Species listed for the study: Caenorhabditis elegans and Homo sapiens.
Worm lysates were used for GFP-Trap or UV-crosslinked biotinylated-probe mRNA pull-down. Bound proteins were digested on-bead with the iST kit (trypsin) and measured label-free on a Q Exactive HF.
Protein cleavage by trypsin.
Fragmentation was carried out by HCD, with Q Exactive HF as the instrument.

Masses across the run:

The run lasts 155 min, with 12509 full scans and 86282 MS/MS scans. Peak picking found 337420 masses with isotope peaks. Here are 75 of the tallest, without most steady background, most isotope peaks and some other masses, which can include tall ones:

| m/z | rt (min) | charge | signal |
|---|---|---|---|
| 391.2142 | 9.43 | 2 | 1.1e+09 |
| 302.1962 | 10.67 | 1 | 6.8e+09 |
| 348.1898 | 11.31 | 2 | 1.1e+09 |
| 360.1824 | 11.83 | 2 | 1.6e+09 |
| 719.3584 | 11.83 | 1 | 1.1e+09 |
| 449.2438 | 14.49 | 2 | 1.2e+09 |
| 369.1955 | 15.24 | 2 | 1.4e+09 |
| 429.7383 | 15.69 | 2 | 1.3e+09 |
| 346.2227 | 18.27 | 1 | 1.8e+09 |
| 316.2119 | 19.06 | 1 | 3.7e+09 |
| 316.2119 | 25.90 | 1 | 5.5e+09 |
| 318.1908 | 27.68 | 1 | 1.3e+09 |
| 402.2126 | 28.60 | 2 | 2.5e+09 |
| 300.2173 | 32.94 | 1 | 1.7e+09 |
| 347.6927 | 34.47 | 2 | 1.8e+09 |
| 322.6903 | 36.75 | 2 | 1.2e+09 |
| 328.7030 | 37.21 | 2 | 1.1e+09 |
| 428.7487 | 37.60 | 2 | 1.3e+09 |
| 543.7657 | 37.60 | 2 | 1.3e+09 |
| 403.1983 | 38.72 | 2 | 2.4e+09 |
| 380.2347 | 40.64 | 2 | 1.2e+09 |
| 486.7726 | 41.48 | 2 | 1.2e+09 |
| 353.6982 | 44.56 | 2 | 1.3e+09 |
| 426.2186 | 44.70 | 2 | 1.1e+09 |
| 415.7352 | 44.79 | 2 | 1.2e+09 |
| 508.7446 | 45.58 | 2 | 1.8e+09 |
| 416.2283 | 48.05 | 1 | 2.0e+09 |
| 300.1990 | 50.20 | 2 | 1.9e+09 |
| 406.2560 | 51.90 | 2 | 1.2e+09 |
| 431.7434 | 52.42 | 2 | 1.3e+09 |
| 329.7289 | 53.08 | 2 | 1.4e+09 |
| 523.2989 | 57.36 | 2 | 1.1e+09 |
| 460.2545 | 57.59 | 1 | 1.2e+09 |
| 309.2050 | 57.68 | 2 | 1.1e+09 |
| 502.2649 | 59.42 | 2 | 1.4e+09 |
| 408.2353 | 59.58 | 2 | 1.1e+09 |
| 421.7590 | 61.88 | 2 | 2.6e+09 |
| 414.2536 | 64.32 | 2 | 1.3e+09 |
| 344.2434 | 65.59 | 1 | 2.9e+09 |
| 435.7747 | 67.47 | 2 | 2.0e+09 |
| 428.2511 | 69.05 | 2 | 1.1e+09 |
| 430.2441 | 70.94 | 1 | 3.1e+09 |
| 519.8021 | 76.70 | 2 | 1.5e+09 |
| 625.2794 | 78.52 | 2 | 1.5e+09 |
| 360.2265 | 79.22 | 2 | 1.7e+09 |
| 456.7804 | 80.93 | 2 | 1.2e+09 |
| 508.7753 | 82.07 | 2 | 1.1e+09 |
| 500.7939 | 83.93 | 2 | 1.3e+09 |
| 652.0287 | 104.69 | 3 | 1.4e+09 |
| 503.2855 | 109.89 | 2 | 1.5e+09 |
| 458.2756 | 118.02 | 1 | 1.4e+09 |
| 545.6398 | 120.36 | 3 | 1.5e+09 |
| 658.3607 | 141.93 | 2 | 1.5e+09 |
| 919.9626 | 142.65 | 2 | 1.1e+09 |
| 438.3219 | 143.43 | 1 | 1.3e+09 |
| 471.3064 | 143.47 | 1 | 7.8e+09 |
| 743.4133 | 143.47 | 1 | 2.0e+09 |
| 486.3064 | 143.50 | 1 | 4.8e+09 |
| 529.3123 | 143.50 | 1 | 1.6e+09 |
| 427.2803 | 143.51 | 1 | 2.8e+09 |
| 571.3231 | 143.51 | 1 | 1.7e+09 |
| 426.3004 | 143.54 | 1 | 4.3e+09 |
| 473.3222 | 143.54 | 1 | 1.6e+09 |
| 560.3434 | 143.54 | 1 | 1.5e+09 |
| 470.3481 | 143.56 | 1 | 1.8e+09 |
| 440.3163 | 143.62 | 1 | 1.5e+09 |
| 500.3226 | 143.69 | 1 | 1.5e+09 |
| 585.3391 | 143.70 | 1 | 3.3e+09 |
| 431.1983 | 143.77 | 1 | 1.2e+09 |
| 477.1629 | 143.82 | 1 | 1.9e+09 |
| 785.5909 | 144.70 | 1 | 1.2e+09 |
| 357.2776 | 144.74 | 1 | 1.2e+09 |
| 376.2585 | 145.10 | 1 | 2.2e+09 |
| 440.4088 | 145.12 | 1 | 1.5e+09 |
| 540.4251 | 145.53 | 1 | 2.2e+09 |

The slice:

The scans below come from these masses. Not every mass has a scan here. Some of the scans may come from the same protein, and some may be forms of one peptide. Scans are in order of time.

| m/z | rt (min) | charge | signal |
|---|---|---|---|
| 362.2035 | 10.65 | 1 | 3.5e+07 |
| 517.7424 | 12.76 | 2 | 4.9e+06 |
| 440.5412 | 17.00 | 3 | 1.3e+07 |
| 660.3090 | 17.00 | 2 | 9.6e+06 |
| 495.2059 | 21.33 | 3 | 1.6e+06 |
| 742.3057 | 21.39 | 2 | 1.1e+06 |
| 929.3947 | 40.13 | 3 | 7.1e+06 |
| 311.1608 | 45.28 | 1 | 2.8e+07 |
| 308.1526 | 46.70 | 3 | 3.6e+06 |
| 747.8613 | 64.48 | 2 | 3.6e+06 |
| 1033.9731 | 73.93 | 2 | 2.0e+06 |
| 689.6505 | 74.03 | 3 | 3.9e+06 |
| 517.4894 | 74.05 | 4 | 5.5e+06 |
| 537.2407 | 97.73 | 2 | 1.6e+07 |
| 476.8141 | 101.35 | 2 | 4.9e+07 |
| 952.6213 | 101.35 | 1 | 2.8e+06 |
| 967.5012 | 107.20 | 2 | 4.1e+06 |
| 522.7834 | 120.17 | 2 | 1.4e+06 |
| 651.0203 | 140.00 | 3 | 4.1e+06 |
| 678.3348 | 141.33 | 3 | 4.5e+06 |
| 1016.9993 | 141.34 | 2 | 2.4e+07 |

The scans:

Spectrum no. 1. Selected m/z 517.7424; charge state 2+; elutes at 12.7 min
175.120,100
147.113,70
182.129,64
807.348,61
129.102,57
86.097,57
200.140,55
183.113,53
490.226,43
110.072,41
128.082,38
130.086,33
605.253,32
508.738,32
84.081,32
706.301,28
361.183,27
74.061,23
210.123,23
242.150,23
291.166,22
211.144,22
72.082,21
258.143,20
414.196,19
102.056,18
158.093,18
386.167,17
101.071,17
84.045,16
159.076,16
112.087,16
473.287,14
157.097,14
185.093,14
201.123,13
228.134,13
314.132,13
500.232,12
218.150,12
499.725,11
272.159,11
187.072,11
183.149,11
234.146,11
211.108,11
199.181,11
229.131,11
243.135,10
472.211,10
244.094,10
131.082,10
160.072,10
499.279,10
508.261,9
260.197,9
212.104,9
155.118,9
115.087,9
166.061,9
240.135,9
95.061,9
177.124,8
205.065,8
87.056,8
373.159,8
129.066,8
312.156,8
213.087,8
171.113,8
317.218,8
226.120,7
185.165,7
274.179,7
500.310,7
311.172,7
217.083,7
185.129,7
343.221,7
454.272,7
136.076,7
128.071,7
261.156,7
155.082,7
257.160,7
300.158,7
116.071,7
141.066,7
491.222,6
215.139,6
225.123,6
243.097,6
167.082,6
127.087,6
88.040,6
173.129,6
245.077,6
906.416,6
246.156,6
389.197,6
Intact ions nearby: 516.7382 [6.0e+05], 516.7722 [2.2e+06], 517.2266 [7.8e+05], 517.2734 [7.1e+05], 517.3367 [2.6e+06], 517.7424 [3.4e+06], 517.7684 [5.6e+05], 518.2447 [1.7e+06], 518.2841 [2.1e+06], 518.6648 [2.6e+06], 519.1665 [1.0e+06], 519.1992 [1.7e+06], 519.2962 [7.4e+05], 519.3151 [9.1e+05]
Identified fragments:
ion	m/z
Imm-V	72.082
Imm-T	74.061
Imm-E-H2O	84.045
Imm-D	88.040
a1	101.071
Imm-E	102.056
Imm-R-NH3	112.087
y1-NH3	158.093
y1	175.120
a2	200.140
b2-H2O	210.123
b2-NH3	211.108
b2	228.134
b3-H2O	311.172
b3-NH3	312.156
y3	361.183
y4-H2O	472.211
y4	490.226
p-H2O++	508.738
y5	605.253
y6	706.301
y7	807.348
y8	906.416
Interpretation: QVTTDEGER
Certainty: very strong
Source protein: Ras-related protein rab-6.2 (rab-6.2, Q22782)

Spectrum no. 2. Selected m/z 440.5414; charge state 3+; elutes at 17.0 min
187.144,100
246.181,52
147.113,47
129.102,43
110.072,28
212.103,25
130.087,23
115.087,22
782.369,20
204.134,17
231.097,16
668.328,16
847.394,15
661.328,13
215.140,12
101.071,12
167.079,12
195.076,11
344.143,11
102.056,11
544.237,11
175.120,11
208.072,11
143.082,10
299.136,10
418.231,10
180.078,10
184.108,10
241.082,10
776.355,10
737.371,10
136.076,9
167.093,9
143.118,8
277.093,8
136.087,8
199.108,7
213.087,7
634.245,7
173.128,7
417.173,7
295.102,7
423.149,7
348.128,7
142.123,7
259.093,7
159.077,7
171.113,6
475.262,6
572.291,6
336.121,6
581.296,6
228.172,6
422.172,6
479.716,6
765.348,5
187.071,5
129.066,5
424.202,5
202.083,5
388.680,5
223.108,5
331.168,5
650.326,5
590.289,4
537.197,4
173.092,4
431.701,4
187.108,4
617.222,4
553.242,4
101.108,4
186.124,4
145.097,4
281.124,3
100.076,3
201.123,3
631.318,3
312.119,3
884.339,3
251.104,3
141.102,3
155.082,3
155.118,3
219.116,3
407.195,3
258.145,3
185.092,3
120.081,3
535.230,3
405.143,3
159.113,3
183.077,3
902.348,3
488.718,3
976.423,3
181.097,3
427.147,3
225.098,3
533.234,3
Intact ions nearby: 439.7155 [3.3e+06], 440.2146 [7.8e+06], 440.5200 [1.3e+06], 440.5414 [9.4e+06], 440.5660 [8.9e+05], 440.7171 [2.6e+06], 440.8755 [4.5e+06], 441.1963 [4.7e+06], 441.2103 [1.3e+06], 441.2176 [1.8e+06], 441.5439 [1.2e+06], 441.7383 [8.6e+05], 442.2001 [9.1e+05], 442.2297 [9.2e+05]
Identified fragments:
ion	m/z
Imm-K	101.108
Imm-E	102.056
y1-H2O	129.102
y1-NH3	130.087
y1	147.113
y2-H2O	186.124
y2-NH3	187.108
a2	187.144
y2	204.134
b2	215.140
y6++	331.168
y7++	388.680
y8++	424.202
y4	475.262
y9-H2O++	479.716
y9++	488.718
y10-H2O++	544.237
y10++	553.242
y5	590.289
y6	661.328
y7	776.355
y8	847.394
Interpretation: TIEEADADRDGK
Certainty: very strong
Source protein: EF-hand domain-containing protein (chpf-1, Q23643)

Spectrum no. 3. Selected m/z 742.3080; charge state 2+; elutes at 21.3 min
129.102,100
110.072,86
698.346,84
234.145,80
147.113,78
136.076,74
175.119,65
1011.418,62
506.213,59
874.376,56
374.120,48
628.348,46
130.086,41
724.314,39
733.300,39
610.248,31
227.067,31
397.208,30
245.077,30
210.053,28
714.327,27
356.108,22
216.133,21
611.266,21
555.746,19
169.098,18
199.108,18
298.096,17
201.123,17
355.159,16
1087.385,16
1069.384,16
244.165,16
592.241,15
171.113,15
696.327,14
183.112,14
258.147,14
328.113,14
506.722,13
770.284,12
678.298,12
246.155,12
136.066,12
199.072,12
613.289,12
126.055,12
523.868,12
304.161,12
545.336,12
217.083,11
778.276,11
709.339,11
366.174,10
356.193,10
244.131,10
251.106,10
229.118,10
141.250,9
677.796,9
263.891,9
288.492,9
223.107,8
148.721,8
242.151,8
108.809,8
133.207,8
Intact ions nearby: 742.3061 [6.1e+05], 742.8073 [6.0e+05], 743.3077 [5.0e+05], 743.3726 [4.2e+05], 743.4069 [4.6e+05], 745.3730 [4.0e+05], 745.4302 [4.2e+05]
Identified fragments:
ion	m/z
Imm-H	110.072
y1-H2O	129.102
y1-NH3	130.086
Imm-Y	136.076
y1	147.113
int(EV-CO)	201.123
y2-H2O	216.133
a2	217.083
b2-H2O	227.067
int(EV)	229.118
y2	234.145
b2	245.077
int(HC(cam))	298.096
b3-H2O	356.108
int(EVH)	366.174
b3	374.120
y3	397.208
y8++	506.213
y9++	555.746
b5-H2O	592.241
b5	610.248
y10-H2O++	611.266
y5	613.289
y6-H2O	696.327
y6	714.327
p-H2O++	733.300
b6	770.284
y8	1011.418
b9-H2O	1069.384
Interpretation: EDEVHC(cam)TSEYSK
Certainty: very strong
Source protein: Laminin subunit alpha lam-3 (lam-3, G5ECE3)

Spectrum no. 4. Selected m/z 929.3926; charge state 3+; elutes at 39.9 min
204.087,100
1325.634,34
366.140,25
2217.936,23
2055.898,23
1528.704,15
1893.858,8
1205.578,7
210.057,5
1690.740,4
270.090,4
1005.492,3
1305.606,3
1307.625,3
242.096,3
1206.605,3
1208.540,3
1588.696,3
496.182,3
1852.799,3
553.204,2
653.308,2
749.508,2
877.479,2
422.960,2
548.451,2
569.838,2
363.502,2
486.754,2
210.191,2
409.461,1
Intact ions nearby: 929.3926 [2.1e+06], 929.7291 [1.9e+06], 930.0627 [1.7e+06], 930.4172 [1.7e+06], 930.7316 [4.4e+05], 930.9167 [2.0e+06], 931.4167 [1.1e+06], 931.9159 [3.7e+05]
Identified fragments: -
Interpretation: unassigned

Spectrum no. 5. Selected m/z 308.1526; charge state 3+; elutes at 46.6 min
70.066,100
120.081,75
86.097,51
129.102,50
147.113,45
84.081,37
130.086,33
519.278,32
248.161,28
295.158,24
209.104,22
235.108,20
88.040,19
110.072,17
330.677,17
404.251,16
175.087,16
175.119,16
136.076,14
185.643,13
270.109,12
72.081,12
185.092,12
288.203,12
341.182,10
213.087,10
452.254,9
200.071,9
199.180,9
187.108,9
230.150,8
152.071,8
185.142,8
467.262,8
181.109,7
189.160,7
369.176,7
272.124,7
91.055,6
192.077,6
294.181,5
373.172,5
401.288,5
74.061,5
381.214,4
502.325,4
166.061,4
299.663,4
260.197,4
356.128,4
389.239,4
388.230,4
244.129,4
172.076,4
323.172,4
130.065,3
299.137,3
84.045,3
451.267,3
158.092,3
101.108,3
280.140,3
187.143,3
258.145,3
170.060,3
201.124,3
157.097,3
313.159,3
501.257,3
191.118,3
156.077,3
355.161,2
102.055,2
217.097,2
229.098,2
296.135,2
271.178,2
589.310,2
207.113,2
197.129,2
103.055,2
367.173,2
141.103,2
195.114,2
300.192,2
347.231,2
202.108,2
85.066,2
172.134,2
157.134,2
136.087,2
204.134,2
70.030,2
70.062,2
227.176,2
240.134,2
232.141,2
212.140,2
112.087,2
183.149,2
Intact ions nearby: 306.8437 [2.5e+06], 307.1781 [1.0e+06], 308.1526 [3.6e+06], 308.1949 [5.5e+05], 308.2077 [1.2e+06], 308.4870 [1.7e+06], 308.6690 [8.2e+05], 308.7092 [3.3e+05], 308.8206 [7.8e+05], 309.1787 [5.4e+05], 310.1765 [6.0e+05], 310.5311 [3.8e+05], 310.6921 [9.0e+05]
Identified fragments:
ion	m/z
y1++	74.061
Imm-K-NH3	84.081
a1	88.040
Imm-K	101.108
Imm-H	110.072
Imm-F	120.081
y1-H2O	129.102
y1-NH3	130.086
y1	147.113
a2	235.108
int(AHA)	280.140
y2	294.181
y5++	295.158
int(HAS)	296.135
y6++	330.677
int(AHAS)	367.173
y3	381.214
y4	452.254
y5	589.310
Interpretation: DFAHASFK
Certainty: very strong
Source protein: Isocitrate dehydrogenase [NADP] (idh-1, H9G2T4)

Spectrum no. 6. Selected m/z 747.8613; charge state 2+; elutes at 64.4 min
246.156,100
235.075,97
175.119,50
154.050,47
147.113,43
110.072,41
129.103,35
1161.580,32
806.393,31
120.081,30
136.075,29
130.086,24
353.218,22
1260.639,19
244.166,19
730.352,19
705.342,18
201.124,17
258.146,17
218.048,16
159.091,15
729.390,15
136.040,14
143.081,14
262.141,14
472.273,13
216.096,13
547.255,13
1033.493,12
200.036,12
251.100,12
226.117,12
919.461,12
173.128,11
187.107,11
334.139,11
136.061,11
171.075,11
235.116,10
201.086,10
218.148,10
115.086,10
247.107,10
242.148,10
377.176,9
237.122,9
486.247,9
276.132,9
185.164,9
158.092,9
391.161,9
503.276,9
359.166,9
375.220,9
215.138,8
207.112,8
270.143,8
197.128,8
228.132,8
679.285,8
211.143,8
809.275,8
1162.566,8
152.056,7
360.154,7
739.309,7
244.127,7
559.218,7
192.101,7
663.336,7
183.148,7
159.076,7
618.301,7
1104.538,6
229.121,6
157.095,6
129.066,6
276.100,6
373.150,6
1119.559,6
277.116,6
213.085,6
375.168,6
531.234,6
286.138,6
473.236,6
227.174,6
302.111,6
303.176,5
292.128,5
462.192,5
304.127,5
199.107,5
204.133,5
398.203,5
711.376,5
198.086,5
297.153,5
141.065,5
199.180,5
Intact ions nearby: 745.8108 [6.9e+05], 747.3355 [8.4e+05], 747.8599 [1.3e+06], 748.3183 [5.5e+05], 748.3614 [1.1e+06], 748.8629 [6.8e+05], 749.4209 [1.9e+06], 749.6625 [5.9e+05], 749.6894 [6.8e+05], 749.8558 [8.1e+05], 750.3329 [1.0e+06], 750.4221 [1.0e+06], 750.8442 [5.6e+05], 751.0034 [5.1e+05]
Identified fragments:
ion	m/z
y1-H2O	129.103
y1-NH3	130.086
y1	147.113
b2-CH4SO	171.075
int(VGA)	228.132
b2	235.075
y2-H2O	244.127
y2	262.141
b3-CH4SO	270.143
int(M(ox)VG)	304.127
b3	334.139
b4-H2O	373.150
int(M(ox)VGA)	375.168
y3	375.220
b4	391.161
b5	462.192
y4-NH3	486.247
y4	503.276
b6-NH3	559.218
y5	618.301
y6	705.342
y7	806.393
y8	919.461
y9	1033.493
y10	1104.538
y11	1161.580
y12	1260.639
Interpretation: SM(ox)VGANITSDQLDK
Certainty: very strong
Source protein: EF-hand domain-containing protein (chpf-1, Q23643)

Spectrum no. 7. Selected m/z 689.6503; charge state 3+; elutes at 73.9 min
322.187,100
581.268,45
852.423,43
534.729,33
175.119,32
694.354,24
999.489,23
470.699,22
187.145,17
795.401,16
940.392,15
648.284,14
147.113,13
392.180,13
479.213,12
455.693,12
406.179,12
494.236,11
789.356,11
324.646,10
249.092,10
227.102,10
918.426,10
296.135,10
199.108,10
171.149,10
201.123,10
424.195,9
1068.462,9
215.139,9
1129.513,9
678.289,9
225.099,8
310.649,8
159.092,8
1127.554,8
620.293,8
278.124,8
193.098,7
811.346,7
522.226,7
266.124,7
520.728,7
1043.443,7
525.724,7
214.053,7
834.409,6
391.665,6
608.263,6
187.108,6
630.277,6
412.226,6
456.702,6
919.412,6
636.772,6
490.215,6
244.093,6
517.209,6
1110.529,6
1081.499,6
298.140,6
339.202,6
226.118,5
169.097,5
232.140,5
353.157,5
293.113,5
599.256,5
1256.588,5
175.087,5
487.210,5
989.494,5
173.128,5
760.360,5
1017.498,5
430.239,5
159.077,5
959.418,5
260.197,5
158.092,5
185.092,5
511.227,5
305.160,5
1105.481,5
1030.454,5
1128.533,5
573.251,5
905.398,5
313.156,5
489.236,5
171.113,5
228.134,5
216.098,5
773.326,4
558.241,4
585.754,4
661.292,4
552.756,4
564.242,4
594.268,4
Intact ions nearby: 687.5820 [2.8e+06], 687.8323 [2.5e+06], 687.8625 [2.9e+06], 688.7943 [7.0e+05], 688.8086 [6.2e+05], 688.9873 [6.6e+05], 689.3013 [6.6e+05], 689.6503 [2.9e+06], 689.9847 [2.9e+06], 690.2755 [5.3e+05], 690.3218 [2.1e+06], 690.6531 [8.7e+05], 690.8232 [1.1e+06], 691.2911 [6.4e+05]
Identified fragments:
ion	m/z
y1-NH3	158.092
b2	159.077
int(IS-CO)	173.128
y1	175.119
int(TI-CO)	187.145
int(IS)	201.123
int(TI)	215.139
int(QS)	216.098
int(SH)	225.099
int(HQ)	266.124
b3-H2O	278.124
int(YE)	293.113
b3	296.135
y2-NH3	305.160
y2	322.187
b6++	324.646
int(SHQ)	353.157
b7++	406.179
b4	424.195
b8++	470.699
int(HQSH)	490.215
y4	494.236
b5	511.227
b9-H2O++	525.724
b9++	534.729
y5-NH3	564.242
y5	581.268
b10-H2O++	599.256
b10++	608.263
y11-NH3++	620.293
b6-H2O	630.277
b11++	636.772
b6	648.284
b12-H2O++	678.289
y6	694.354
y7	795.401
b7	811.346
y8-H2O	834.409
y8	852.423
b8	940.392
y9	999.489
y10-NH3	1110.529
y10	1127.554
y11	1256.588
Interpretation: ASHQSHYEQFGTISGDFR
Certainty: very strong
Source protein: DUF3598 domain-containing protein (C05D2.8, O45136)

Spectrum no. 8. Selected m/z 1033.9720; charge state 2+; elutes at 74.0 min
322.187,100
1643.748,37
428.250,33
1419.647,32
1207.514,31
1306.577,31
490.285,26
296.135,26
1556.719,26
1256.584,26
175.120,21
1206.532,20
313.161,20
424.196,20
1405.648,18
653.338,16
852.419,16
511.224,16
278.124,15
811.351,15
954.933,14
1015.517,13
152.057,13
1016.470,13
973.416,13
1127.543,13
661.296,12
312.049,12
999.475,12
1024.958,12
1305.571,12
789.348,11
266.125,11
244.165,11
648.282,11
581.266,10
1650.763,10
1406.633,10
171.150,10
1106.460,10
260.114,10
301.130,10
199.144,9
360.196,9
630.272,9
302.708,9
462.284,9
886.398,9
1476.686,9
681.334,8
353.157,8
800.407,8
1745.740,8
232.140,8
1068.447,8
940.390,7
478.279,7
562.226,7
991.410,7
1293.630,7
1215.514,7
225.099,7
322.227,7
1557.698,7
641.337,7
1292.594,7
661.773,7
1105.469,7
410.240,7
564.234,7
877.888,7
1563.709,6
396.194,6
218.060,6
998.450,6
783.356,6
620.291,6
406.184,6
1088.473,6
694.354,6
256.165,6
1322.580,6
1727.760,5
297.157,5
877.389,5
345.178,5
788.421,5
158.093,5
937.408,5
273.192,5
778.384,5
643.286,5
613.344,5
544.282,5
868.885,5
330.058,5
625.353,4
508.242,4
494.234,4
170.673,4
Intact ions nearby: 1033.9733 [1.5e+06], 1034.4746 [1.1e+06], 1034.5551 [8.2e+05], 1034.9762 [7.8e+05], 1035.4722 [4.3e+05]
The same neutral mass as scan 7, in a different charge state and at about the same time. Recurring here: scan 7's y2, y4, y5, y6, y8, y9, y10 and y11.
Identified fragments:
ion	m/z
y1-NH3	158.093
y1	175.120
int(SH)	225.099
int(HQ)	266.125
b3-H2O	278.124
b3	296.135
int(HY)	301.130
y2	322.187
int(SHQ)	353.157
b4-H2O	406.184
b4	424.196
y4	494.234
b5	511.224
y5-NH3	564.234
y5	581.266
y11-NH3++	620.291
b6-H2O	630.272
b6	648.282
y6	694.354
a7	783.356
b7	811.351
y8	852.419
y15-H2O++	877.389
y15-NH3++	877.888
y15++	886.398
b8	940.390
y16++	954.933
y17++	998.450
y9	999.475
p-H2O++	1024.958
b9	1068.447
y10	1127.543
b10	1215.514
y11	1256.584
y12	1419.647
y13	1556.719
y14	1643.748
b16	1745.740
Interpretation: ASHQSHYEQFGTISGDFR
Certainty: very strong
Source protein: DUF3598 domain-containing protein (C05D2.8, O45136)

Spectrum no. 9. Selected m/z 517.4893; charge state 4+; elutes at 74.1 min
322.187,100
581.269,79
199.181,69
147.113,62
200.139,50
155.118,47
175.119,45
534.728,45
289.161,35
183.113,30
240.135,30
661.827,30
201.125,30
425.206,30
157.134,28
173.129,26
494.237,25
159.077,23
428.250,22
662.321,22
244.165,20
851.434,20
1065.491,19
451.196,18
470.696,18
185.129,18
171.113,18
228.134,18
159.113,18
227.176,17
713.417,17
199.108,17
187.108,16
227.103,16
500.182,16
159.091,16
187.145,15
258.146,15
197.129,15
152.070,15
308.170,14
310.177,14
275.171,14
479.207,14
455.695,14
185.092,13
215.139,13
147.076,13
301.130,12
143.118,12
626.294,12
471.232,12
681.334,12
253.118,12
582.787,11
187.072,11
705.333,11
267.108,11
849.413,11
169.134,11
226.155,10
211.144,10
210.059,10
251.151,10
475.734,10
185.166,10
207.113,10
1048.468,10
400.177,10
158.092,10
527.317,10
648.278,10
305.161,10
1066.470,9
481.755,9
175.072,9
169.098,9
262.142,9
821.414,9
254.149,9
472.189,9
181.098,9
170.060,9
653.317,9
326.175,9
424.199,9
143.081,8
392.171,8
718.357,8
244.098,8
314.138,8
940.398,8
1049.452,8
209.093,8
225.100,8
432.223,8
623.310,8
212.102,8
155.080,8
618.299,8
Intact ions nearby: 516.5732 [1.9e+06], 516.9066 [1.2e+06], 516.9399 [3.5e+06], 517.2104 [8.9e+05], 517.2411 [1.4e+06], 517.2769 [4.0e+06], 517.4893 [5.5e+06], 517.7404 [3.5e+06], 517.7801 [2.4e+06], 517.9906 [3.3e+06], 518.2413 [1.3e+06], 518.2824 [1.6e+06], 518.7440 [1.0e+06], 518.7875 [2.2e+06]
Same neutral mass as scan 7, in a different charge state and at about the same time. The peaks in common include that scan's b6, b8, b8++, b9++, y1, y2, y4 and y5.
Identified fragments:
ion	m/z
y1-NH3	158.092
b2	159.077
y1	175.119
int(ISG-H2O)	240.135
int(ISG)	258.146
y2-NH3	305.161
b8+++	314.138
y2	322.187
b4	424.199
b8++	470.696
y4	494.237
b9++	534.728
y5	581.269
b6	648.278
b8	940.398
Interpretation: ASHQSHYEQFGTISGDFR
Certainty: very strong
Source protein: DUF3598 domain-containing protein (C05D2.8, O45136)

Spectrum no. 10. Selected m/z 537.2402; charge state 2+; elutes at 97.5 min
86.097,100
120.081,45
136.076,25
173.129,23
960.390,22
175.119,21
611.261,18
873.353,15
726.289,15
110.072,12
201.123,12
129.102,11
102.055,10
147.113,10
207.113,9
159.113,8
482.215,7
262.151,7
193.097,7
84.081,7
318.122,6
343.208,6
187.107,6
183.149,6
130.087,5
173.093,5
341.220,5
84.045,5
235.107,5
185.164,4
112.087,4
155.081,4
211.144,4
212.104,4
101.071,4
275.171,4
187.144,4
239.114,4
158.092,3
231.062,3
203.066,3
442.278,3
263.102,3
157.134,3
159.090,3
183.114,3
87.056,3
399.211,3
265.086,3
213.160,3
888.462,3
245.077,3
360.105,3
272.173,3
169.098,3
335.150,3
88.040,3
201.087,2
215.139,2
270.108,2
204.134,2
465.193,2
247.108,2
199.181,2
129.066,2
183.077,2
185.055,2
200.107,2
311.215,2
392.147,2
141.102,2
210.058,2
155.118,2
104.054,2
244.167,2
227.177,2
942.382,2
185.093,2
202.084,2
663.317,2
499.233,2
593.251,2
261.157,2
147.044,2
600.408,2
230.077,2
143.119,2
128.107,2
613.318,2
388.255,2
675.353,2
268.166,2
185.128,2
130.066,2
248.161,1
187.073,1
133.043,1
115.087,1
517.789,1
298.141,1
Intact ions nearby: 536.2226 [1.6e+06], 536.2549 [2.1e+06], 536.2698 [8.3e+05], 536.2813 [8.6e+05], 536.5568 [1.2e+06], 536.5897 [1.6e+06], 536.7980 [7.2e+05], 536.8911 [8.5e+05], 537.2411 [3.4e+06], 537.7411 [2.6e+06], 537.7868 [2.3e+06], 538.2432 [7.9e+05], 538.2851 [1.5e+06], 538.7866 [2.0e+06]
Identified fragments:
ion	m/z
Imm-E-H2O	84.045
Imm-L/I	86.097
Imm-D	88.040
Imm-E	102.055
Imm-R-NH3	112.087
Imm-F	120.081
Imm-C(cam)	133.043
y1-NH3	158.092
a2	173.129
y1	175.119
b2-H2O	183.114
b2	201.123
int(SF-CO)	207.113
int(SF)	235.107
int(DE)	245.077
int(FD)	263.102
y2-NH3	318.122
y2	335.150
int(FDE)	392.147
y3-NH3	465.193
y3	482.215
y4-H2O	593.251
y4	611.261
y5	726.289
y6	873.353
y7-H2O	942.382
y7	960.390
Interpretation: ISFDEFC(cam)R
Certainty: very strong
Source protein: EF-hand domain-containing protein (chpf-1, Q23643)

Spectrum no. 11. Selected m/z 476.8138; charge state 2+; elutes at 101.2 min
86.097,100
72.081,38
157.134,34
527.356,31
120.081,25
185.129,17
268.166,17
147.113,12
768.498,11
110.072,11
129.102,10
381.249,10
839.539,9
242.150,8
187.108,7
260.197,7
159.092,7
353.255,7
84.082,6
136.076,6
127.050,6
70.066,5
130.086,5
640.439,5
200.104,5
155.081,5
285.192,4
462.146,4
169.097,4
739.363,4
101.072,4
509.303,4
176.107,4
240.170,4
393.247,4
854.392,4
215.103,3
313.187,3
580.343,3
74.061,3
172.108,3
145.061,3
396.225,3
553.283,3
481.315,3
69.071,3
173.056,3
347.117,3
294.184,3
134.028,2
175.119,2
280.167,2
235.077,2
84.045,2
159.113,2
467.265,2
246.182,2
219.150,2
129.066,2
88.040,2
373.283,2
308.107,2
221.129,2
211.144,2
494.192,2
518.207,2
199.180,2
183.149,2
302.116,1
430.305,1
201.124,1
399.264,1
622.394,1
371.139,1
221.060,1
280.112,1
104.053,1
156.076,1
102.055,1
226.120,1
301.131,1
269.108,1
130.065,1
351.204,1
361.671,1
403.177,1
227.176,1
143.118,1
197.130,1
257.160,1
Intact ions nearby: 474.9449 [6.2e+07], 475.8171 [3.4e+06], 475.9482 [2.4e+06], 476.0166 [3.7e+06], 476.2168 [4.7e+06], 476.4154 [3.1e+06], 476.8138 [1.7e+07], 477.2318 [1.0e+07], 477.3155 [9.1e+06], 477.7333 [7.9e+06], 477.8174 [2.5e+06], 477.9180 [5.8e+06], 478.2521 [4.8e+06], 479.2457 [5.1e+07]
Identified fragments:
ion	m/z
Imm-P	70.066
Imm-K-NH3	84.082
Imm-L/I	86.097
int(AG-CO)	101.072
int(AG)	129.066
y1-H2O	129.102
y1-NH3	130.086
y1	147.113
int(PG)	155.081
a2	157.134
int(LP-CO)	183.149
b2	185.129
int(II-CO)	199.180
int(AGA)	200.104
int(LP)	211.144
int(II)	227.176
b3	242.150
y2	260.197
int(LPG)	268.166
a4	285.192
b4	313.187
y3	373.283
int(LPGI)	381.249
y4	430.305
y5	527.356
b7	580.343
y6	640.439
y8	768.498
y9	839.539
Interpretation: IAGALPGIIK
Certainty: very strong
Source protein: Ras-related protein rab-6.2 (rab-6.2, Q22782)

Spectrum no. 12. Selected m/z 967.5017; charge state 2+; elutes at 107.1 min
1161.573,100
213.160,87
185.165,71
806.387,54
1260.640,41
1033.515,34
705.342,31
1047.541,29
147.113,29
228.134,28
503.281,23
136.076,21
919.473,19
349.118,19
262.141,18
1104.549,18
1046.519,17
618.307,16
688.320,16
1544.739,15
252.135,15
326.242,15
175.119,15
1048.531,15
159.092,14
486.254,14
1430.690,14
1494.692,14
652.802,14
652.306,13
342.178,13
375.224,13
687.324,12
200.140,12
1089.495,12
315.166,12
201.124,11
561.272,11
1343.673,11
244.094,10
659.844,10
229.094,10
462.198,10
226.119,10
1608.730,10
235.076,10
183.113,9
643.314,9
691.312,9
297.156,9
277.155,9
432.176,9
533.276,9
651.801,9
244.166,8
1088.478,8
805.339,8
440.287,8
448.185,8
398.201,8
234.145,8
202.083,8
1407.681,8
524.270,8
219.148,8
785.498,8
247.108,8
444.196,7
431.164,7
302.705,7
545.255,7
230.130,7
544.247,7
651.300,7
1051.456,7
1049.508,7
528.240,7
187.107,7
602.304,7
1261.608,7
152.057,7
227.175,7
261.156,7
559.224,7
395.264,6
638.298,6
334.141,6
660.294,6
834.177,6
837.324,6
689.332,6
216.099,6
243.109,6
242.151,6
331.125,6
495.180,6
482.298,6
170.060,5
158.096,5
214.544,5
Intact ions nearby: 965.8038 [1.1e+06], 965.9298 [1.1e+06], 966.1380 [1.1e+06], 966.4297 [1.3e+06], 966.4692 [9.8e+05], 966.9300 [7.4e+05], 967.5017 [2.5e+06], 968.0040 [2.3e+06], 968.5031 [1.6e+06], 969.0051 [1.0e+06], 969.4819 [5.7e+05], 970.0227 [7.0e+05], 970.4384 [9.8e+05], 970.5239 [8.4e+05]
Relative to scan 6, this peptide measures about 439.28 Da heavier. Shared peaks include that scan's y5, y6, y7, y8, y9, y10, y11 and y12.
Identified fragments:
ion	m/z
y1	147.113
a2	185.165
int(LN-CO)	200.140
int(NS)	202.083
b2	213.160
int(DQ-CO)	216.099
int(IL)	227.175
int(LN)	228.134
int(SM(ox))	235.076
int(QL)	242.151
int(GAN)	243.109
int(DQ)	244.094
y2	262.141
int(LNS-H2O)	297.156
int(LNS)	315.166
b3	326.242
int(SDQ)	331.125
int(SM(ox)V)	334.141
int(VGAN)	342.178
int(NSM(ox))	349.118
y3	375.224
b4	440.287
int(NSM(ox)V)	448.185
int(LNSM(ox))	462.198
y4-NH3	486.254
y4	503.281
y5	618.307
y6-H2O	687.324
y6-NH3	688.320
y6	705.342
y7	806.387
y8	919.473
y9	1033.515
y10	1104.549
y11	1161.573
y12	1260.640
y13-CH4SO	1343.673
y13	1407.681
y14	1494.692
y15	1608.730
Interpretation: VILNSM(ox)VGANITSDQLDK
Certainty: very strong
Source protein: EF-hand domain-containing protein (chpf-1, Q23643)

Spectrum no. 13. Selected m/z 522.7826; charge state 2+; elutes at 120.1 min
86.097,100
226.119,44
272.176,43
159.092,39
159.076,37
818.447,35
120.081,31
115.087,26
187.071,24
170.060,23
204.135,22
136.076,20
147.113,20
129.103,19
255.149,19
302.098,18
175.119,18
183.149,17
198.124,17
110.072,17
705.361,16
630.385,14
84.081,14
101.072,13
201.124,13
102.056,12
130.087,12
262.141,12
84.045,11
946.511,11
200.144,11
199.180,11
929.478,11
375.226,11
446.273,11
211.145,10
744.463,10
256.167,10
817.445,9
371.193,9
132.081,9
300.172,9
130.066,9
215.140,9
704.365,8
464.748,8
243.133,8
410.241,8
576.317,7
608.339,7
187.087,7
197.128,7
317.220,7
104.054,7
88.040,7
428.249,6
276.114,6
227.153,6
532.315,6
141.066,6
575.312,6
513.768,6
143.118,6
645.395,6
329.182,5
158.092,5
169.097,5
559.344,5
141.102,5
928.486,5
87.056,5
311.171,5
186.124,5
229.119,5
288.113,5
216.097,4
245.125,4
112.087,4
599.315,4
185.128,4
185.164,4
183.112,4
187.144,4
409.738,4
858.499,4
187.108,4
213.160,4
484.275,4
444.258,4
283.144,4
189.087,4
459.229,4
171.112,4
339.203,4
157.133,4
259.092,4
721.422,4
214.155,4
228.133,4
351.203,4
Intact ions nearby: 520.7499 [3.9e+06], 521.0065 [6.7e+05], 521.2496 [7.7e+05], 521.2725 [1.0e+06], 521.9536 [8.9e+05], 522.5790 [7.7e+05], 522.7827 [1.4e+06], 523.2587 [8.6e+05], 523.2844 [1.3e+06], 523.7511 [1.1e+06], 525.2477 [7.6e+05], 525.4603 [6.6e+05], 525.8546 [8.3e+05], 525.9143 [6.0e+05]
Identified fragments:
ion	m/z
Imm-K-NH3	84.081
Imm-L/I	86.097
a1	88.040
y1-H2O	129.103
y1-NH3	130.087
y1	147.113
a2	159.076
b2	187.071
int(IAA)	256.167
y2	262.141
b3	302.098
int(ADIA)	371.193
y3	375.226
y5	559.344
y6	630.385
y8	858.499
Interpretation: DADIAALLDK
Certainty: very strong
Source protein: Osteoclast-stimulating factor 1 (CELE_Y106G6H.14, Q9U2Z5)
Probably mixed in: WIVLNTIGK (2+, m/z 522.32): y2 204.135, b2 300.172, y3 317.220, y5 532.315, y6 645.395, y7 744.463

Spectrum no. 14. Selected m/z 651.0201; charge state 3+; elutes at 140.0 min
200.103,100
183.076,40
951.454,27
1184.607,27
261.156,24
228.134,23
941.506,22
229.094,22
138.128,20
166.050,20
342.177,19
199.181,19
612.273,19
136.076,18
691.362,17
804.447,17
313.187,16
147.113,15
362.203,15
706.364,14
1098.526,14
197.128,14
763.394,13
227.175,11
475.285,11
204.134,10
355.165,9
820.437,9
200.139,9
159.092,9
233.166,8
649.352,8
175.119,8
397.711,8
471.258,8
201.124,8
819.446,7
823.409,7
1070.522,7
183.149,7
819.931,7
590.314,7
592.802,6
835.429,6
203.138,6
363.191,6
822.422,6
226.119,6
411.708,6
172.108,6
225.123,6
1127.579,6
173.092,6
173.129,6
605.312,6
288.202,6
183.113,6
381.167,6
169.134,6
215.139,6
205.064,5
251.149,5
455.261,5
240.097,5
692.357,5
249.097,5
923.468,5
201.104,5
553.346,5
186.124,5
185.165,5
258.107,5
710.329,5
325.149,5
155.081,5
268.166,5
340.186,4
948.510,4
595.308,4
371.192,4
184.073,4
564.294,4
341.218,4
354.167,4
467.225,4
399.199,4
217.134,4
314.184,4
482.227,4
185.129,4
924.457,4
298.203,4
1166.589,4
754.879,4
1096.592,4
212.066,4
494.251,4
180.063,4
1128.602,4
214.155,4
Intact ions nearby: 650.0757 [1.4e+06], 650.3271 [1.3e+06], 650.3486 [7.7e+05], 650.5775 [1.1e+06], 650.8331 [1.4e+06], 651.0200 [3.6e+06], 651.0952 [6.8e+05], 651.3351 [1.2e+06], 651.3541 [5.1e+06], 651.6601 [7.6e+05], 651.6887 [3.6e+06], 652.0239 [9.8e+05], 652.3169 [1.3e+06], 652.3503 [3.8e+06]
Identified fragments:
ion	m/z
y1	147.113
Imm-W	159.092
a2	172.108
y4-NH3++	173.092
b2-NH3	183.076
y2-H2O	186.124
int(LT-H2O)	197.128
int(II-CO)	199.181
b2	200.103
int(IN-CO)	200.139
y2	204.134
int(LT)	215.139
int(II)	227.175
int(IN)	228.134
int(NN)	229.094
int(HL)	251.149
y3	261.156
b3	313.187
int(IIN)	341.218
int(INN)	342.177
y4	362.203
int(GWH)	381.167
int(NNIG)	399.199
int(IINN)	455.261
int(HLTD)	467.225
y9++	471.258
y5	475.285
int(IGWH)	494.251
y10++	564.294
y6	590.314
y11++	592.802
y12++	649.352
y7	691.362
y13++	706.364
y14-NH3++	754.879
y14++	763.394
y8	804.447
y15++	819.931
y15++ isotope	820.437
y9	941.506
y10	1127.579
y11-H2O	1166.589
y11	1184.607
Interpretation: AQIINNIGWHLTDLTGGK
Certainty: very strong
Source protein: Laminin subunit alpha lam-3 (lam-3, G5ECE3)

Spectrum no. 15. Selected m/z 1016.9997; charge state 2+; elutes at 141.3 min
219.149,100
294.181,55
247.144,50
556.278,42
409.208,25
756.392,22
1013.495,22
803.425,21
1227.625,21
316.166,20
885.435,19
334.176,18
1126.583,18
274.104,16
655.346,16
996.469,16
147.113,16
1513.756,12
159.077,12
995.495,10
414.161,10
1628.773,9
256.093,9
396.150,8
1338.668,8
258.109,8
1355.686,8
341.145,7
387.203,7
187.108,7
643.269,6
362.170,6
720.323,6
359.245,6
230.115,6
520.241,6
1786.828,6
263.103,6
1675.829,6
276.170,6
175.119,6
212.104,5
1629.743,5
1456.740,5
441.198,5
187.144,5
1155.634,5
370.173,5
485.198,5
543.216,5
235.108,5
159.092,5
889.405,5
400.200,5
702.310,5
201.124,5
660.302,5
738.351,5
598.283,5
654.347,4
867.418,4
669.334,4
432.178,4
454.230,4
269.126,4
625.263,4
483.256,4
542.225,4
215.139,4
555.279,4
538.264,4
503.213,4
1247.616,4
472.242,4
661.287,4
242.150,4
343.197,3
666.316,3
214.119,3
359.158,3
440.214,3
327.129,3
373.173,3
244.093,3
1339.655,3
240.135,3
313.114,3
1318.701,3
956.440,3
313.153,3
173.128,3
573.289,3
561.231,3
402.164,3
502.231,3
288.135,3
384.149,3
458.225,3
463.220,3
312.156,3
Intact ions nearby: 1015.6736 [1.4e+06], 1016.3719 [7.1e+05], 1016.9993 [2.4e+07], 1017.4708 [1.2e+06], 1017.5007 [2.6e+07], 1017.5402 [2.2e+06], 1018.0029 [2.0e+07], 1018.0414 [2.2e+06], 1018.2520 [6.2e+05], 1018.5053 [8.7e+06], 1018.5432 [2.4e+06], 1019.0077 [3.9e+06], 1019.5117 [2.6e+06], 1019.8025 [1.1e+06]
Identified fragments:
ion	m/z
y1	147.113
int(SA)	159.077
int(TV-CO)	173.128
int(VS)	187.108
int(TI-CO)	187.144
int(TV)	201.124
int(TQ-H2O)	212.104
int(TI)	215.139
a2	219.149
int(TQ)	230.115
int(FD-CO)	235.108
int(IQ)	242.150
int(ADG)	244.093
b2	247.144
int(SAD-H2O)	256.093
int(QE)	258.109
int(FD)	263.103
int(SAD)	274.104
y2-H2O	276.170
y2	294.181
b3-H2O	316.166
b3	334.176
int(QET-H2O)	341.145
int(QTI)	343.197
int(QET)	359.158
int(VFD)	362.170
int(VSAD)	373.173
b4-H2O	387.203
int(DGTQ)	402.164
y3	409.208
int(QETV)	458.225
int(TVFD)	463.220
int(TIQE)	472.242
b5-H2O	502.231
b5	520.241
y4-H2O	538.264
y9-NH3++	555.279
y4	556.278
y5	655.346
b7-H2O	660.302
y11-H2O++	669.334
y6	756.392
y7-H2O	867.418
y7	885.435
b9-H2O	889.405
y8-NH3	996.469
y8	1013.495
y9	1126.583
y10	1227.625
y11-NH3	1338.668
y11	1355.686
y12	1456.740
y13	1513.756
y14	1628.773
Interpretation: FVSADGTQTIQETVFDFK
Certainty: very strong
Source protein: Isocitrate dehydrogenase [NADP] (idh-1, H9G2T4)

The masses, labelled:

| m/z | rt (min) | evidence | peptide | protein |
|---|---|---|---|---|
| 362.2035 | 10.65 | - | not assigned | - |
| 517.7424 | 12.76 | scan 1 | QVTTDEGER | rab-6.2 |
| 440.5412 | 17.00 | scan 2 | TIEEADADRDGK | chpf-1 |
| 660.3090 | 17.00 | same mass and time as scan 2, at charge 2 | TIEEADADRDGK | chpf-1 |
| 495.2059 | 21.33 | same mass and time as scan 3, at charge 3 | EDEVHC(cam)TSEYSK | lam-3 |
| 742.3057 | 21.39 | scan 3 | EDEVHC(cam)TSEYSK | lam-3 |
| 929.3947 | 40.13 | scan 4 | not assigned | - |
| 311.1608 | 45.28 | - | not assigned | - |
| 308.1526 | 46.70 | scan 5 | DFAHASFK | idh-1 |
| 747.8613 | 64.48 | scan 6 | SM(ox)VGANITSDQLDK | chpf-1 |
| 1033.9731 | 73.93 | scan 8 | ASHQSHYEQFGTISGDFR | C05D2.8 |
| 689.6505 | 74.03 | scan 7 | ASHQSHYEQFGTISGDFR | C05D2.8 |
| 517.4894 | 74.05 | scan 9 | ASHQSHYEQFGTISGDFR | C05D2.8 |
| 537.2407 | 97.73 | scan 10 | ISFDEFC(cam)R | chpf-1 |
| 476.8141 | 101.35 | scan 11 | IAGALPGIIK | rab-6.2 |
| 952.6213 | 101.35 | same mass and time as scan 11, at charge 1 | IAGALPGIIK | rab-6.2 |
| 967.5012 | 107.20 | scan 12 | VILNSM(ox)VGANITSDQLDK | chpf-1 |
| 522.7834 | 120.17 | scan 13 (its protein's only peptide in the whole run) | DADIAALLDK | Osteoclast-stimulating factor 1 (Q9U2Z5) (rests on one peptide) |
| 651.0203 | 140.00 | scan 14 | AQIINNIGWHLTDLTGGK | lam-3 |
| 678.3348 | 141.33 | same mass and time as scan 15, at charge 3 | FVSADGTQTIQETVFDFK | idh-1 |
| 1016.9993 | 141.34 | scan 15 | FVSADGTQTIQETVFDFK | idh-1 |

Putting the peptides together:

- Scans 1 and 11: 2 peptides of Ras-related protein rab-6.2 (rab-6.2, Q22782). These scans cover residues 132-140 and 167-176 of its 205 residues.
- Scans 2, 6, 10 and 12: 4 peptides of EF-hand domain-containing protein (chpf-1, Q23643). These scans cover residues 137-154 and 159-178 of its 195 residues.
- Scans 3 and 14: 2 peptides of Laminin subunit alpha lam-3 (lam-3, G5ECE3). These scans cover residues 204-215 and 545-562 of its 3102 residues.
- Scans 5 and 15: 2 peptides of Isocitrate dehydrogenase [NADP] (idh-1, H9G2T4). These scans cover residues 180-197 and 214-221 of its 435 residues.